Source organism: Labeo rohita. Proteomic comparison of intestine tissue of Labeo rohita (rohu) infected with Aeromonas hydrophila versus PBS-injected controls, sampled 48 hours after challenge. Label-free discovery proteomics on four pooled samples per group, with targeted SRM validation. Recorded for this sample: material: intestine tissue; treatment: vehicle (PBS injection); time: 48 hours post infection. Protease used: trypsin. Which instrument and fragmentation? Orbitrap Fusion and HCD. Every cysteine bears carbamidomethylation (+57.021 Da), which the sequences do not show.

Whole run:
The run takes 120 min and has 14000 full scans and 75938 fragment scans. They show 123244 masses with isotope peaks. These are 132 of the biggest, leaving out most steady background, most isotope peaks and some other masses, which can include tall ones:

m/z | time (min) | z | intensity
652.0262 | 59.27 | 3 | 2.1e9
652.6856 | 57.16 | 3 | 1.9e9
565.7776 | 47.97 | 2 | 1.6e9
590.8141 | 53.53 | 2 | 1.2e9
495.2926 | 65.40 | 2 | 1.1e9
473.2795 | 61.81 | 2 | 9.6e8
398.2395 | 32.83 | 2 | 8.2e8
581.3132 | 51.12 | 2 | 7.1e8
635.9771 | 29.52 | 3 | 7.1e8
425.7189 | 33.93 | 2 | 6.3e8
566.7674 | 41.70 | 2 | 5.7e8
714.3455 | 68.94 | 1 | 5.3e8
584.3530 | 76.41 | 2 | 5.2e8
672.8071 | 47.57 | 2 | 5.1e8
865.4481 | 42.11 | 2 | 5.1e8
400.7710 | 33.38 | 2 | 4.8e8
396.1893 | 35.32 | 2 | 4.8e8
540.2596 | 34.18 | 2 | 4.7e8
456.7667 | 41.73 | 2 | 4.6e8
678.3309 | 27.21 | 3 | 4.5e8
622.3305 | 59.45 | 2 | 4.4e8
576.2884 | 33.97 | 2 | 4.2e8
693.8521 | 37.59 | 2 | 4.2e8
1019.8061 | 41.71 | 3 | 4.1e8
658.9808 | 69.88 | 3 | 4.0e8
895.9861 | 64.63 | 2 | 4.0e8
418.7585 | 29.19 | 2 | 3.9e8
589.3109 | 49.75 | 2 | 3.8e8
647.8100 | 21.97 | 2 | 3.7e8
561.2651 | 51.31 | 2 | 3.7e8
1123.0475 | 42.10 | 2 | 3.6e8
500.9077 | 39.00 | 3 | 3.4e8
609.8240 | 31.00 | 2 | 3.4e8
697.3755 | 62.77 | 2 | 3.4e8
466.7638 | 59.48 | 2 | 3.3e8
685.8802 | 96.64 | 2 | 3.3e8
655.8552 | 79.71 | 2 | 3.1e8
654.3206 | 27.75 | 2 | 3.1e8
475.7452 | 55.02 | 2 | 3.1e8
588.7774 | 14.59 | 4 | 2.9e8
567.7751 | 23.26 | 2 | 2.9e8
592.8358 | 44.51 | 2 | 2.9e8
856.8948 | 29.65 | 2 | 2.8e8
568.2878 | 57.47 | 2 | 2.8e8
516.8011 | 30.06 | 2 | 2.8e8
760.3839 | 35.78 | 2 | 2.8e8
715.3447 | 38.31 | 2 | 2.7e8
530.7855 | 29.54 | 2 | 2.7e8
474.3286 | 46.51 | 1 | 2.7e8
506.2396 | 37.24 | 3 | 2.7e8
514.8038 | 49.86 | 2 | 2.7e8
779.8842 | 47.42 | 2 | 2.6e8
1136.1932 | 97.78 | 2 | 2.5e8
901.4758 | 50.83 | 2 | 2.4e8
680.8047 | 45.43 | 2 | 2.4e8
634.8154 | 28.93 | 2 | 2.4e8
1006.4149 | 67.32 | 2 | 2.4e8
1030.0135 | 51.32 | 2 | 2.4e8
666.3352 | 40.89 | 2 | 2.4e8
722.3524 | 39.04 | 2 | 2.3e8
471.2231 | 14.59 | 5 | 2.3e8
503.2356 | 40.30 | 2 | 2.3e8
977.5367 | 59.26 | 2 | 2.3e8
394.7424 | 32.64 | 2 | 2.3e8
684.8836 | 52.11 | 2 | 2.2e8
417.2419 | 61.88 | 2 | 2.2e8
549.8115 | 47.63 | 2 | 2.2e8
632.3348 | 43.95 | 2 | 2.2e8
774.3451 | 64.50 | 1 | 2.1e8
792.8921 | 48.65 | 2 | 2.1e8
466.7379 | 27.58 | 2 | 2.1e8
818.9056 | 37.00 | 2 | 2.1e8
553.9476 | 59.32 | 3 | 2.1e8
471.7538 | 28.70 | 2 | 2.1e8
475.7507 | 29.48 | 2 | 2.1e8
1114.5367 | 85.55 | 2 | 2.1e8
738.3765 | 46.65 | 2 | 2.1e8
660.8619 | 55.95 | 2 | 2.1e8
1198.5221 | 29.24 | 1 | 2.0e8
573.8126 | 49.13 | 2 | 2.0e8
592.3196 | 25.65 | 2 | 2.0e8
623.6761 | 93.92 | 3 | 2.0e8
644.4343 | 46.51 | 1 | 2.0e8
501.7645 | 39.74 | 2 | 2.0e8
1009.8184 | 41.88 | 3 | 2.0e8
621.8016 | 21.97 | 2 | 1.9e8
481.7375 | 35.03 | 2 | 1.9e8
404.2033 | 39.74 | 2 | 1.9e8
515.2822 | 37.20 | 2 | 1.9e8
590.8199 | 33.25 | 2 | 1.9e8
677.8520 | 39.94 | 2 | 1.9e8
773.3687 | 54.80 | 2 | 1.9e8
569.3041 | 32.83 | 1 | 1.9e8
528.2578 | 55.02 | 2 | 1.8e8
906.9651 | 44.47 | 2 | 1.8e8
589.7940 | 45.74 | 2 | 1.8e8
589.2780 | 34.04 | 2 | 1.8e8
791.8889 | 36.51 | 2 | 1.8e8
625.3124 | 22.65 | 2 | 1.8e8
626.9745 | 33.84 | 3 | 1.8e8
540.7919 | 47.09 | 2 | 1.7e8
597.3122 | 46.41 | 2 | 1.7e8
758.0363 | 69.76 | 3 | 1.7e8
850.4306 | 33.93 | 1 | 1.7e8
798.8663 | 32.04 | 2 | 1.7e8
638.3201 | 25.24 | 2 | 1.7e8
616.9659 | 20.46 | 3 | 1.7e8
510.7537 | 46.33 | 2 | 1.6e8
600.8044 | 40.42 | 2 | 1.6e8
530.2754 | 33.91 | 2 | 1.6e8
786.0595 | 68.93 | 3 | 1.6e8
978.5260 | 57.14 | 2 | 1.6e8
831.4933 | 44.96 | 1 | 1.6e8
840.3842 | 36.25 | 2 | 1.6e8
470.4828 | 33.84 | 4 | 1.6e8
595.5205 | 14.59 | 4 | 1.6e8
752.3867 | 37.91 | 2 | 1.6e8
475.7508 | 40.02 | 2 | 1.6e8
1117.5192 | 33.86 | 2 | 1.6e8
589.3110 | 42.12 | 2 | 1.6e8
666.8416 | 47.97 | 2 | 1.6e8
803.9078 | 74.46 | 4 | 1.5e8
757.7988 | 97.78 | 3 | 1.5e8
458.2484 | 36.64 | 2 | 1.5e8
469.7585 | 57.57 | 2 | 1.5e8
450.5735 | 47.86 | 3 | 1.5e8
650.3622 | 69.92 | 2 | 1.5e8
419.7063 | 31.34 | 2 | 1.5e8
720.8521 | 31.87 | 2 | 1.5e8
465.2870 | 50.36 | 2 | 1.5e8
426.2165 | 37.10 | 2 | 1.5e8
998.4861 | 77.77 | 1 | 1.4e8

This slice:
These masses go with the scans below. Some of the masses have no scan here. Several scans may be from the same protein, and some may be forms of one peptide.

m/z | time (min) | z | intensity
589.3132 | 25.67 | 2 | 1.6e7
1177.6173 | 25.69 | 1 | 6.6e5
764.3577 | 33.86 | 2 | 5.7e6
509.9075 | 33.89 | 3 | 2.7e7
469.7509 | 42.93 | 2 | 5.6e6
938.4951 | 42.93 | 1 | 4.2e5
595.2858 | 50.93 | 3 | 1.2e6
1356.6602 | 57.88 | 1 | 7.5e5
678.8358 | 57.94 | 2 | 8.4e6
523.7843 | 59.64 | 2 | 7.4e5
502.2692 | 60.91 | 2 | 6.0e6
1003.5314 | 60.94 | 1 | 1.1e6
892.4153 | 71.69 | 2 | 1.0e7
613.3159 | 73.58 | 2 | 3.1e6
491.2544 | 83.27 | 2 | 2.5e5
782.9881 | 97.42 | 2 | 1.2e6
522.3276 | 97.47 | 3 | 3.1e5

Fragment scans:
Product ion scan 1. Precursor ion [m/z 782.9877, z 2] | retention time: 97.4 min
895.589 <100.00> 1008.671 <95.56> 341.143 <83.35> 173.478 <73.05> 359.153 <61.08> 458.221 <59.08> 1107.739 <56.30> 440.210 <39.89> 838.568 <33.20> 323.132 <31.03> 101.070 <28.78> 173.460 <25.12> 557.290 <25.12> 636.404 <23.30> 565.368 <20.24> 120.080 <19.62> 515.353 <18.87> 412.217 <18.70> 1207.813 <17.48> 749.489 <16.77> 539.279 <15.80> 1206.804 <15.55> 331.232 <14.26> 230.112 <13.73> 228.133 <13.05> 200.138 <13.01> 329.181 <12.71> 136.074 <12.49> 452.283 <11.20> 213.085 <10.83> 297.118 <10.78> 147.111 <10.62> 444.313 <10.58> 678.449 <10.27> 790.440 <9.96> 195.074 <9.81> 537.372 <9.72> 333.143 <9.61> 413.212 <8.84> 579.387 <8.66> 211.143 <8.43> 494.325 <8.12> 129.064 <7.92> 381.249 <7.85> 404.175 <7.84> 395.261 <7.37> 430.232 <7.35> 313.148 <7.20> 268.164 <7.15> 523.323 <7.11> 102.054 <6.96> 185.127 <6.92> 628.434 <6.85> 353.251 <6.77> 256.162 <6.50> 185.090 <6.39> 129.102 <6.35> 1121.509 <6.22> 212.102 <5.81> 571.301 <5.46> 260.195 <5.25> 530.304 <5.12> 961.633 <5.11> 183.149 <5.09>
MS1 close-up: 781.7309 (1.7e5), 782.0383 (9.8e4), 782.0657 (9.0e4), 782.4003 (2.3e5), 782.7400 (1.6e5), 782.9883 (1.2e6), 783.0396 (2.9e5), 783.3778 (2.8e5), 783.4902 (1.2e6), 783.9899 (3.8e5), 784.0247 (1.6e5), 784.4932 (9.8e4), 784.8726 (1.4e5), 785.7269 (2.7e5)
Proposed peptides:
* ETQVVLGPLIAIALK - very high, 99%
Fragment ions: y1 = 147.111; y2 = 260.195; y3 = 331.232; y4 = 444.313; y5 = 515.353; y6 = 628.434; y8 = 838.568; y9 = 895.589; y10 = 1008.671; y11 = 1107.739; y12 = 1206.804; b3 = 359.153; b4 = 458.221; b5 = 557.290; y1-H2O = 129.102; b2-H2O = 213.085; b3-H2O = 341.143; b4-H2O = 440.210; b5-H2O = 539.279; a1 = 102.054; int(PL-CO) = 183.149; int(IA) = 185.127; int(QV-CO) = 200.138; int(PL) = 211.143; int(TQ-H2O) = 212.102; int(QV) = 228.133; int(TQ) = 230.112; int(AIA) = 256.162; int(LGP) = 268.164; int(TQV) = 329.181; int(LGPL) = 381.249; int(PLIA) = 395.261; imm(Q) = 101.070; y12 M+1 = 1207.813

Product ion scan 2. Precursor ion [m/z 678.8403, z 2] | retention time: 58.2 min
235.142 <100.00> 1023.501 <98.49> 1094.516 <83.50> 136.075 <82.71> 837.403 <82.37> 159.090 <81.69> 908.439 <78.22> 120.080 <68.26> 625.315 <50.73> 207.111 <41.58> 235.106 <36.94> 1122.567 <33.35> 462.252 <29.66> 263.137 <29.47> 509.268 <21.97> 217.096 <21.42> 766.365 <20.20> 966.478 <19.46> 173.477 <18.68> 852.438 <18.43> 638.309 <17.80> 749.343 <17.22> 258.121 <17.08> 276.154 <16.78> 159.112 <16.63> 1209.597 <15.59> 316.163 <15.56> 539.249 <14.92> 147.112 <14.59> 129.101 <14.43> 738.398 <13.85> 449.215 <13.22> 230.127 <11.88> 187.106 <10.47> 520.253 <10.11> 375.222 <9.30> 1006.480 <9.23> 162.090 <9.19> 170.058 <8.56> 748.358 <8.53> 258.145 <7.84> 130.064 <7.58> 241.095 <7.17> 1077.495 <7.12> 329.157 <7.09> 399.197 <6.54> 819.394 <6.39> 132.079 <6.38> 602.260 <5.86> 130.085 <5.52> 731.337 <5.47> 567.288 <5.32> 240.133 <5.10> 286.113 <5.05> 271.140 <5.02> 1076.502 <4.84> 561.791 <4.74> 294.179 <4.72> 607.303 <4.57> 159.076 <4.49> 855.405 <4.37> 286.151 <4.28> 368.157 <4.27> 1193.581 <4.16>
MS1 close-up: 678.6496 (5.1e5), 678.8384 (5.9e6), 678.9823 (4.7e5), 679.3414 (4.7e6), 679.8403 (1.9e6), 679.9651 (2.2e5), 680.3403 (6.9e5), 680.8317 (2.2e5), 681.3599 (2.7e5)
Proposed peptides:
* FSVGNNIYSVEK - high, 90%
Fragment ions: y1 = 147.112; y2 = 276.154; y3 = 375.222; y4 = 462.252; y5 = 625.315; y6 = 738.398; y7 = 852.438; y8 = 966.478; y9 = 1023.501; y10 = 1122.567; y10^2+ = 561.791; y11 = 1209.597; b2 = 235.106; y1-H2O = 129.101; y1-NH3 = 130.085; y2-H2O = 258.145; y5-H2O = 607.303; y9-NH3 = 1006.480; b2-H2O = 217.096; b3-H2O = 316.163; a2 = 207.111; int(SV-CO) = 159.112; int(SV) = 187.106; int(VGN) = 271.140; int(GNN) = 286.113; int(GNNI) = 399.197; imm(F) = 120.080; imm(Y) = 136.075
Likely co-fragmented peptide: YVWAAQEGGTFK/2 at m/z 678.83, with b2 = 263.137; y2 = 294.179; b3 = 449.215; y5 = 509.268; b4 = 520.253; y6 = 638.309; y7 = 766.365; y8 = 837.403; y9 = 908.439; y10 = 1094.516; y11 = 1193.581

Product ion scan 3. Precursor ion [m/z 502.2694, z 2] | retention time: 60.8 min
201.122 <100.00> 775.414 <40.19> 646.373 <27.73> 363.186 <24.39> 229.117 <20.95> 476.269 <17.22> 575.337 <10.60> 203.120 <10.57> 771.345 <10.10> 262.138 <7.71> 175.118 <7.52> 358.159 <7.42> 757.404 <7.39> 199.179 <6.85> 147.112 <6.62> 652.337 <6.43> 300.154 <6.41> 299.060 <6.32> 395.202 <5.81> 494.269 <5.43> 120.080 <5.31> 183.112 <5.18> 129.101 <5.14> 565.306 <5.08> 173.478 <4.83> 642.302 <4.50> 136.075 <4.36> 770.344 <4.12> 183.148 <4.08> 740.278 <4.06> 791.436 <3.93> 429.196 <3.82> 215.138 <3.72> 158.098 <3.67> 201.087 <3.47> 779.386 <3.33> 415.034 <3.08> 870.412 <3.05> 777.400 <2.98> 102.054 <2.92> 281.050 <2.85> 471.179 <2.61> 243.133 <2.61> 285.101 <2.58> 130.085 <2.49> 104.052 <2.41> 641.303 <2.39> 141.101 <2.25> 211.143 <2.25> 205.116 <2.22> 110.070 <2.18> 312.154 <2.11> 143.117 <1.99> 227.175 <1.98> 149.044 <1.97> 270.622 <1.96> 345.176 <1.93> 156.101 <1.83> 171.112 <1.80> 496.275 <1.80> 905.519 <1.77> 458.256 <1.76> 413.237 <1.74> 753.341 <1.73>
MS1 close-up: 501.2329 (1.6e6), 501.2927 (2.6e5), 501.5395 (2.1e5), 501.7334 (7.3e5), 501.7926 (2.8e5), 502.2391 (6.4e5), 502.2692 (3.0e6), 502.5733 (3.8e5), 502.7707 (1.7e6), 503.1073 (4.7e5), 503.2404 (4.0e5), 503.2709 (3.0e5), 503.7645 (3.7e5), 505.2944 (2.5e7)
Proposed peptides:
* DLEAVITDK - very high, 99%
Fragment ions: y1 = 147.112; y2 = 262.138; y3 = 363.186; y4 = 476.269; y5 = 575.337; y6 = 646.373; y7 = 775.414; b2 = 229.117; b3 = 358.159; b4 = 429.196; y1-H2O = 129.101; y1-NH3 = 130.085; y3-H2O = 345.176; y4-H2O = 458.256; y7-H2O = 757.404; a2 = 201.122; int(AV-CO) = 143.117; int(AV) = 171.112; int(EA) = 201.087; int(IT) = 215.138; int(LE) = 243.133; int(EAV) = 300.154; int(LEAV) = 413.237; imm(E) = 102.054
Likely co-fragmented peptide: HM(ox)WPGDLSAVYGR/3 at m/z 502.24, with y1 = 175.118; b2 = 285.101; y3 = 395.202; b3 = 471.179; y4 = 494.269; y5 = 565.306; y6 = 652.337; b6 = 740.278

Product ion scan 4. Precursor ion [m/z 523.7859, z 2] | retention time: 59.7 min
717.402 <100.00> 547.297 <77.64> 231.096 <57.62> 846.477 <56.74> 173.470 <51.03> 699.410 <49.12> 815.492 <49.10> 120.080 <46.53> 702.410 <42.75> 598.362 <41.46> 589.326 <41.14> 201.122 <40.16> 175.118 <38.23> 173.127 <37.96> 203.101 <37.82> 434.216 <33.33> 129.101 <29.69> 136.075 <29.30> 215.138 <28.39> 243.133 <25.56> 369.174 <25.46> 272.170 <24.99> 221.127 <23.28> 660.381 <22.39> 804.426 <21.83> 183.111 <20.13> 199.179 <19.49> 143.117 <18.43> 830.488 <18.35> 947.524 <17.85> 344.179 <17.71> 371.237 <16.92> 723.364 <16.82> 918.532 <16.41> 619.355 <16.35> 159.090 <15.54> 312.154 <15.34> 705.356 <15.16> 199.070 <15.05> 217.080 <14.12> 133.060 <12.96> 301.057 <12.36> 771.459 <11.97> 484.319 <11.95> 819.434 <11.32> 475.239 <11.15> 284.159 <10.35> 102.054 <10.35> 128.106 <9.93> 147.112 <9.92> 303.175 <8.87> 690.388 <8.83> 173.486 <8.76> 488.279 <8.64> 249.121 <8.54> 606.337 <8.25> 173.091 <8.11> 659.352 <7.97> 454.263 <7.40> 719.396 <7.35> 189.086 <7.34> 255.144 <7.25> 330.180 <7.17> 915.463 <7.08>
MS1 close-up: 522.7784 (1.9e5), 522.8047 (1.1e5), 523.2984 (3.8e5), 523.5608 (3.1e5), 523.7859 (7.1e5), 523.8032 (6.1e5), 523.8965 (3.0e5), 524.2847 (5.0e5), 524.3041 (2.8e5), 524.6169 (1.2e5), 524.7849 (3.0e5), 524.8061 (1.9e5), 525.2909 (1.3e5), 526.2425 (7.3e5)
Proposed peptides:
* ESIGILMQR - very high, 99%
Fragment ions: y1 = 175.118; y2 = 303.175; y3 = 434.216; y4 = 547.297; y5 = 660.381; y6 = 717.402; y7 = 830.488; b2 = 217.080; b2-H2O = 199.070; b3-H2O = 312.154; b4-H2O = 369.174; a1 = 102.054; a2 = 189.086

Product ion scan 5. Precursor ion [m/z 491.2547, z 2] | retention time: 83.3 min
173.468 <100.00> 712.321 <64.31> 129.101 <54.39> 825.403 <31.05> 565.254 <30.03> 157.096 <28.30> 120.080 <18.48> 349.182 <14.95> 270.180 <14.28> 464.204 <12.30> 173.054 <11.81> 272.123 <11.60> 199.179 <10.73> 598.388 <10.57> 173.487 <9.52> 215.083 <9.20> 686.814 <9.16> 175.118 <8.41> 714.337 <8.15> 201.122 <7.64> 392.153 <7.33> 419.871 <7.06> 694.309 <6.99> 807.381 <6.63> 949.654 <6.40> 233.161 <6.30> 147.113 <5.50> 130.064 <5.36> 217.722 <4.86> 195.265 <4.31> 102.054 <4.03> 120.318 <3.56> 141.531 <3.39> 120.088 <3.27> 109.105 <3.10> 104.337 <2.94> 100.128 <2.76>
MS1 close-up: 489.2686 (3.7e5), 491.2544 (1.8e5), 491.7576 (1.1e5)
Proposed peptides:
* (carb)-IIFTDSSR - high, 85%
* none of these - very low, 15%
Fragment ions: y1 = 175.118; y3 = 349.182; y4 = 464.204; y5 = 565.254; y6 = 712.321; y7 = 825.403; b1 = 157.096; b2 = 270.180; b7 = 807.381; y6-H2O = 694.309; a1 = 129.101; imm(F) = 120.080

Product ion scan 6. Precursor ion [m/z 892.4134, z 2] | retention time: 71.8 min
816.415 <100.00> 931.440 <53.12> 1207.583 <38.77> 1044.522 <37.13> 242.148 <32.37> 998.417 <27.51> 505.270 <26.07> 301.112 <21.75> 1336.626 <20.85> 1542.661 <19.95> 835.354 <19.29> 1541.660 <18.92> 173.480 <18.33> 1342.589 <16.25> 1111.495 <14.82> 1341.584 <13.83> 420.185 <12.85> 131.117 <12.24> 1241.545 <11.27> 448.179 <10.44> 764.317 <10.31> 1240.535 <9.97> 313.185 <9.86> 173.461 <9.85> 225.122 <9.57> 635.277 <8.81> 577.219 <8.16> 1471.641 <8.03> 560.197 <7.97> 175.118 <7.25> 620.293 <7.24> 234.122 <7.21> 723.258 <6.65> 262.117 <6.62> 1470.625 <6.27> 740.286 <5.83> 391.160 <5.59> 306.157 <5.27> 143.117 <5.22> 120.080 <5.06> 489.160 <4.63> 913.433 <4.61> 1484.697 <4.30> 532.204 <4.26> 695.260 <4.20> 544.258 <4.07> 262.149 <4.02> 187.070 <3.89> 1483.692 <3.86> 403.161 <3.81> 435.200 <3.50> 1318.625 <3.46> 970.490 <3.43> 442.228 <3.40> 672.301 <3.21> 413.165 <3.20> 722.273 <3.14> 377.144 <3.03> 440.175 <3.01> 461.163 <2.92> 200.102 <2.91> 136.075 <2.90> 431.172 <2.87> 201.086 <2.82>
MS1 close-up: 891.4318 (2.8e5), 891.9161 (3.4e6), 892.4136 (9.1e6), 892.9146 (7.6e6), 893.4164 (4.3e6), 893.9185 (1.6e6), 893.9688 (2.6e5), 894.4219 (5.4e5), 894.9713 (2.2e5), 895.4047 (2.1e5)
Proposed peptides:
* ADNFEYIDPVDGSVSR - very high, 99%
Fragment ions: y1 = 175.118; y2 = 262.149; y5 = 505.270; y6 = 620.293; y8 = 816.415; y9 = 931.440; y10 = 1044.522; y11 = 1207.583; y12 = 1336.626; y13 = 1483.692; b2 = 187.070; b3 = 301.112; b4 = 448.179; b5 = 577.219; b6 = 740.286; y9-H2O = 913.433; y12-H2O = 1318.625; b5-NH3 = 560.197; b6-H2O = 722.273; b6-NH3 = 723.258; b7-H2O = 835.354; a4 = 420.185; int(NF-CO) = 234.122; int(NF) = 262.117; int(DNF) = 377.144; int(NFE) = 391.160; int(FEY) = 440.175; imm(F) = 120.080; imm(Y) = 136.075; y13 M+1 = 1484.697

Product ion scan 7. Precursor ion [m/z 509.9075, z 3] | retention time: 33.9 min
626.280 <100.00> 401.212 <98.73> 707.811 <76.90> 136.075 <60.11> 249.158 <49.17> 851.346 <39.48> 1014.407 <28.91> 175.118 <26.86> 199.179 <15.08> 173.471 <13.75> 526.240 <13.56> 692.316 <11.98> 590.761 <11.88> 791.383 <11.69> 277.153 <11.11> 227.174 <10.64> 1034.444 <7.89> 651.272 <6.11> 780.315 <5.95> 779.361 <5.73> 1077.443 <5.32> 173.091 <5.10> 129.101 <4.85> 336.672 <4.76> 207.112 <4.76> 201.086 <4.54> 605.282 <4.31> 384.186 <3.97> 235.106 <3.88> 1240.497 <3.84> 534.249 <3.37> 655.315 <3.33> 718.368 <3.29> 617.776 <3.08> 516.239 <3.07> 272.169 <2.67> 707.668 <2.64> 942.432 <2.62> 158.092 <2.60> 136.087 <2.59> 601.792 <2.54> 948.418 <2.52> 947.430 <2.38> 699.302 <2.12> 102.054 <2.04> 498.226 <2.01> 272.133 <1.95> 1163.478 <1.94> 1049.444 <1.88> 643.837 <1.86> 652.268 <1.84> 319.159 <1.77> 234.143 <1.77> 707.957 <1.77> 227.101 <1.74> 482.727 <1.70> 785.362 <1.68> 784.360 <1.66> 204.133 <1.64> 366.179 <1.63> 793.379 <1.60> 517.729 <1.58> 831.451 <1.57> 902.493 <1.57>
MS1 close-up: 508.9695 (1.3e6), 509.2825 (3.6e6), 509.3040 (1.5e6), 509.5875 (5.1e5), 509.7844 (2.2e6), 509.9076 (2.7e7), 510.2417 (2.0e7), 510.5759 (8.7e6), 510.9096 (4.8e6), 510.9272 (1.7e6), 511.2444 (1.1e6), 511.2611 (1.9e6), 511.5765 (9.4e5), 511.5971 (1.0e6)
Proposed peptides:
* IYAESYERDPER - very high, 99%
Fragment ions: y1 = 175.118; y3 = 401.212; y4 = 516.239; y5^2+ = 336.672; y7^2+ = 482.727; y8^2+ = 526.240; y9^2+ = 590.761; y10^2+ = 626.280; y11^2+ = 707.811; b2 = 277.153; y1-NH3 = 158.092; y3-NH3 = 384.186; y4-H2O = 498.226; y5-NH3 = 655.315; y6-NH3 = 784.360; y8-NH3 = 1034.444; y8-NH3^2+ = 517.729; y9-NH3 = 1163.478; y11-NH3^2+ = 699.302; a2 = 249.158; int(AE-CO) = 173.091; int(AE) = 201.086; int(YA-CO) = 207.112; int(PE) = 227.101; int(YA) = 235.106; int(RD) = 272.133; imm(E) = 102.054; imm(Y) = 136.075; y6-NH3 M+1 = 785.362

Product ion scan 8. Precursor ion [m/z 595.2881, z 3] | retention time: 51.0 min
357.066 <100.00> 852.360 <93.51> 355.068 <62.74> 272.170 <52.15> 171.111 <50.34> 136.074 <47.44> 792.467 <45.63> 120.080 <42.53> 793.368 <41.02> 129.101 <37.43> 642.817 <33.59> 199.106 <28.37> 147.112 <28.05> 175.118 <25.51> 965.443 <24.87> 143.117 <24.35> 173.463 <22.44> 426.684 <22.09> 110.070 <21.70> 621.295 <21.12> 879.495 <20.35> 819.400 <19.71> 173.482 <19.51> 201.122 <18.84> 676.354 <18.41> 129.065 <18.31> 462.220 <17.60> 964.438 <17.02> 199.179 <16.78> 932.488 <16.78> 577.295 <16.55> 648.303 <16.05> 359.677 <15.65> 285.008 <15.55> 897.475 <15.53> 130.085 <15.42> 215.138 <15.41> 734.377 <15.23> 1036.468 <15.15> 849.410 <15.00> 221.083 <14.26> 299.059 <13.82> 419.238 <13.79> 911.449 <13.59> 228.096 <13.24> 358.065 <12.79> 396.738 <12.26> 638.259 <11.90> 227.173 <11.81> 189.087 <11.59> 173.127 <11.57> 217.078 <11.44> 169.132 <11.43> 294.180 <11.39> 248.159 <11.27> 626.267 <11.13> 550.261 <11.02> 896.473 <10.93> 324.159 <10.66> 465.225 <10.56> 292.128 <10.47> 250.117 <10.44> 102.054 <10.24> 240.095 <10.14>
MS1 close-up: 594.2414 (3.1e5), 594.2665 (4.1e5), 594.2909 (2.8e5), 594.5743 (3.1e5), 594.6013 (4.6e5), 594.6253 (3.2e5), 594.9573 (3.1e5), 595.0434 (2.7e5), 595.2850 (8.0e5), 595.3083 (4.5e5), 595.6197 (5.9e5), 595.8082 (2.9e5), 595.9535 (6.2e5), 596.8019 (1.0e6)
Proposed peptides:
* TPPSLDHALPECYQR - high, 90%
Fragment ions: y1 = 175.118; y4 = 626.267; y6 = 852.360; y6^2+ = 426.684; y7 = 965.443; y13^2+ = 793.368; b2 = 199.106; b8 = 819.400; a2 = 171.111; int(HALP) = 419.238; int(PSLDH) = 550.261; int(PSLDHA) = 621.295; imm(E) = 102.054; imm(H) = 110.070; imm(Y) = 136.074

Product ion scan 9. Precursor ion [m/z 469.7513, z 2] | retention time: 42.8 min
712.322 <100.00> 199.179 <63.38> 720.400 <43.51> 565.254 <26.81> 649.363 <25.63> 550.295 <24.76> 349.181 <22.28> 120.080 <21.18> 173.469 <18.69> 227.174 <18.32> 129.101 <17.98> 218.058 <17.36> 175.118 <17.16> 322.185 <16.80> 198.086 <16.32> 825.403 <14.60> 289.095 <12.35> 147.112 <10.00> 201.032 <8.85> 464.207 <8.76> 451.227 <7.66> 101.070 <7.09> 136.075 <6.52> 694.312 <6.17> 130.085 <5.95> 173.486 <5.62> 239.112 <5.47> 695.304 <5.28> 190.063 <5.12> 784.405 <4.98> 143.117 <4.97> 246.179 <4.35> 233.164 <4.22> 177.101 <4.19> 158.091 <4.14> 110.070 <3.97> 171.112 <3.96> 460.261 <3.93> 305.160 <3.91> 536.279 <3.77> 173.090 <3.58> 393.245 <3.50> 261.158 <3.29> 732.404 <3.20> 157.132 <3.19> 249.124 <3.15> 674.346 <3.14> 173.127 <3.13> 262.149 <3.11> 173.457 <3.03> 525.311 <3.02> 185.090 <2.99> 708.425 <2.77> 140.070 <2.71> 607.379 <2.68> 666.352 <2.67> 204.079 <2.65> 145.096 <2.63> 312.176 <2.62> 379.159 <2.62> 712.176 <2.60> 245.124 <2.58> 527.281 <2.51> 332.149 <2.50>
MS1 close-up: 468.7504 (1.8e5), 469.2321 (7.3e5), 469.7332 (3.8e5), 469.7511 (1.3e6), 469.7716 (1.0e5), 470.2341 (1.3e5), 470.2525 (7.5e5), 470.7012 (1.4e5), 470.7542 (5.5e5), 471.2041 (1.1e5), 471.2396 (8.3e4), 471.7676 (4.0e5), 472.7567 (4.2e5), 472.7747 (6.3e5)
Against scan 5, this peptide measures about 43.01 Da lighter. Recurring here: scan 5's y1, y3, y4, y5, y6 and y7. Moved by the same mass: scan 5's b2 to 227.174.
Proposed peptides:
* IIFTDSSR - very high, 99%
Fragment ions: y1 = 175.118; y2 = 262.149; y3 = 349.181; y4 = 464.207; y5 = 565.254; y6 = 712.322; y7 = 825.403; b2 = 227.174; y1-NH3 = 158.091; y2-NH3 = 245.124; y6-H2O = 694.312; a2 = 199.179; int(IF-CO) = 233.164; int(FT) = 249.124; int(IF) = 261.158; imm(F) = 120.080

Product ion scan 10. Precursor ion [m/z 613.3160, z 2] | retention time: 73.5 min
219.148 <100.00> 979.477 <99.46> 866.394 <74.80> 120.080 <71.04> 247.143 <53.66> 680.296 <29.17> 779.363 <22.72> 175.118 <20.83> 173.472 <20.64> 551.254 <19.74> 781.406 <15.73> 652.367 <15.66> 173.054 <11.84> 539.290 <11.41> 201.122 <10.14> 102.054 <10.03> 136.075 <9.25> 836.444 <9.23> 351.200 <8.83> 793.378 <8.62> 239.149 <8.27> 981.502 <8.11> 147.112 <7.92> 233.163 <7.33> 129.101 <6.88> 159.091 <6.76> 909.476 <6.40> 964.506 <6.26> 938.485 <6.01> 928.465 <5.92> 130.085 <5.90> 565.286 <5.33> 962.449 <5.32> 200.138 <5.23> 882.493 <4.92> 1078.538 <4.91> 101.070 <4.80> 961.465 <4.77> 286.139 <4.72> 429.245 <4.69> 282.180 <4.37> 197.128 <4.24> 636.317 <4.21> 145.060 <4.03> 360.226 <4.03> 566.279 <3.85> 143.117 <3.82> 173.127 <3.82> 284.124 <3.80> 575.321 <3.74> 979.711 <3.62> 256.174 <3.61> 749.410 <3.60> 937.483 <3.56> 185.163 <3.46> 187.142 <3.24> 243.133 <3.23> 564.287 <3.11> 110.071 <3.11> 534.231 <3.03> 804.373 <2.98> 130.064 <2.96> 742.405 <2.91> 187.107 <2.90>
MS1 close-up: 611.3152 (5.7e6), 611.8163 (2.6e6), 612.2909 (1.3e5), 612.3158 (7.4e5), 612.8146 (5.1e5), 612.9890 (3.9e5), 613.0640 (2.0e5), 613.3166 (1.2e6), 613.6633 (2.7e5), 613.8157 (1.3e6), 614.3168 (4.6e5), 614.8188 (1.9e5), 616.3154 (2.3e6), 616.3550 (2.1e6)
Proposed peptides:
* FVLSVENFDR - very high, 99%
Fragment ions: y1 = 175.118; y4 = 551.254; y5 = 680.296; y6 = 779.363; y7 = 866.394; y8 = 979.477; y9 = 1078.538; b2 = 247.143; b3 = 360.226; y4-NH3 = 534.231; y8-H2O = 961.465; y8-NH3 = 962.449; b4-H2O = 429.245; a2 = 219.148; int(LS-CO) = 173.127; int(SV) = 187.107; int(LS) = 201.122; imm(E) = 102.054; imm(F) = 120.080
Likely co-fragmented peptide: VRPGELEQFESTIGFK/3 at m/z 612.99, with y1 = 147.112; b2 = 256.174; y3 = 351.200; b5 = 539.290; y7 = 781.406; b8 = 909.476; y8 = 928.465

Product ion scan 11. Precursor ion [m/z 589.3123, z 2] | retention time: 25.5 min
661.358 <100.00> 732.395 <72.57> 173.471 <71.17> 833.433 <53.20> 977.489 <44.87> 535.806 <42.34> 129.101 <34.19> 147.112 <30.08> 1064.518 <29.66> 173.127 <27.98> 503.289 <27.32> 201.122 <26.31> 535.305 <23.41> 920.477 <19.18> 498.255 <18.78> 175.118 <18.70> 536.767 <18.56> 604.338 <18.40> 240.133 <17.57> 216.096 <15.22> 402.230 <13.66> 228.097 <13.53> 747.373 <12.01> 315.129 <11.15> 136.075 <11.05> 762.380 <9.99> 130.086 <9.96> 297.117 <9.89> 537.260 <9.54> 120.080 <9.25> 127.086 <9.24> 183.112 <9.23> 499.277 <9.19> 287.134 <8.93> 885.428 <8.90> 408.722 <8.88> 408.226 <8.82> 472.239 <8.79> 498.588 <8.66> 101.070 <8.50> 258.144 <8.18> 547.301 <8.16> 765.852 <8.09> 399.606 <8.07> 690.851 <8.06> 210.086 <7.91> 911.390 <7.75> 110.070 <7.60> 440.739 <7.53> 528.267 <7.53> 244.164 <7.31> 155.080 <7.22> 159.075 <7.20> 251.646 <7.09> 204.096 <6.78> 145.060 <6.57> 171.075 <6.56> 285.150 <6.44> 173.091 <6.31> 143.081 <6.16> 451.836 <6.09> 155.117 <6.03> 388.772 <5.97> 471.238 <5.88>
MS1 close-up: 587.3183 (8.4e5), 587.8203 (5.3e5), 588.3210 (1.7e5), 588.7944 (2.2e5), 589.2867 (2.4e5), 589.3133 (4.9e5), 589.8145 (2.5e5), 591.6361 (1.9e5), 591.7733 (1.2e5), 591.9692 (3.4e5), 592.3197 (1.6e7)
Proposed peptides:
* LSGSTAGTGATVR - very high, 99%
Fragment ions: y1 = 175.118; y5 = 503.289; y6 = 604.338; y7 = 661.358; y8 = 732.395; y9 = 833.433; y10 = 920.477; y11 = 977.489; y12 = 1064.518; b2 = 201.122; b3 = 258.144; b2-H2O = 183.112; b3-H2O = 240.133; a2 = 173.127; int(SG) = 145.060; int(TA-H2O) = 155.080; int(GT) = 159.075; int(TA) = 173.091; int(GTG) = 216.096; int(AGTG) = 287.134

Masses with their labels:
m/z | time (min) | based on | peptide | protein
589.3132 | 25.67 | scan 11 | LSGSTAGTGATVR | Phosphoglucomutase 5 (A0A498MBC1)
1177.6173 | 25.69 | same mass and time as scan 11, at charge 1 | LSGSTAGTGATVR | Phosphoglucomutase 5 (A0A498MBC1)
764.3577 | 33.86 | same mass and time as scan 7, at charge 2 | IYAESYERDPER | Phosphoglucomutase 5 (A0A498MBC1)
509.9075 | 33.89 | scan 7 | IYAESYERDPER | Phosphoglucomutase 5 (A0A498MBC1)
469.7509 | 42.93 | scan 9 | IIFTDSSR | Phosphoglucomutase 5 (A0A498MBC1)
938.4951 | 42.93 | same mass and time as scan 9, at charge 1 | IIFTDSSR | Phosphoglucomutase 5 (A0A498MBC1)
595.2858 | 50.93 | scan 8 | TPPSLDHALPECYQR | Zinc transporter (A0A498MUC9)
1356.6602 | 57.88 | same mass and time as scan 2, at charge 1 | FSVGNNIYSVEK | Phosphoglucomutase 5 (A0A498MBC1)
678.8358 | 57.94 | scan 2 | FSVGNNIYSVEK | Phosphoglucomutase 5 (A0A498MBC1)
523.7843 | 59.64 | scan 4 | ESIGILMQR | Zinc transporter (A0A498MUC9)
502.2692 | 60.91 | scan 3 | DLEAVITDK | Phosphoglucomutase 5 (A0A498MBC1)
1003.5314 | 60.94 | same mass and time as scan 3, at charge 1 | DLEAVITDK | Phosphoglucomutase 5 (A0A498MBC1)
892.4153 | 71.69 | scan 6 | ADNFEYIDPVDGSVSR | Phosphoglucomutase 5 (A0A498MBC1)
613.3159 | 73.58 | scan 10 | FVLSVENFDR | a variant or close relative of Collagen alpha-6(VI) chain-like protein (A0A498LQS3)
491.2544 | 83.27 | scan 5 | (carb)-IIFTDSSR | Phosphoglucomutase 5 (A0A498MBC1)
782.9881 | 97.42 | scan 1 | ETQVVLGPLIAIALK | Phosphoglucomutase 5 (A0A498MBC1)
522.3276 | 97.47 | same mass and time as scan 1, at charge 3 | ETQVVLGPLIAIALK | Phosphoglucomutase 5 (A0A498MBC1)

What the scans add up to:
- Scans 1, 2, 3, 5, 6, 7, 9 and 11: 7 peptides of Phosphoglucomutase 5 (ROHU_026254, A0A498MBC1). These scans cover residues 448-456, 463-490, 496-503, 508-532 and 536-550 of its 567 residues.
- Scans 4 and 8: 2 peptides of Zinc transporter (ROHU_025018, A0A498MUC9). These scans cover residues 241-264 of its 280 residues.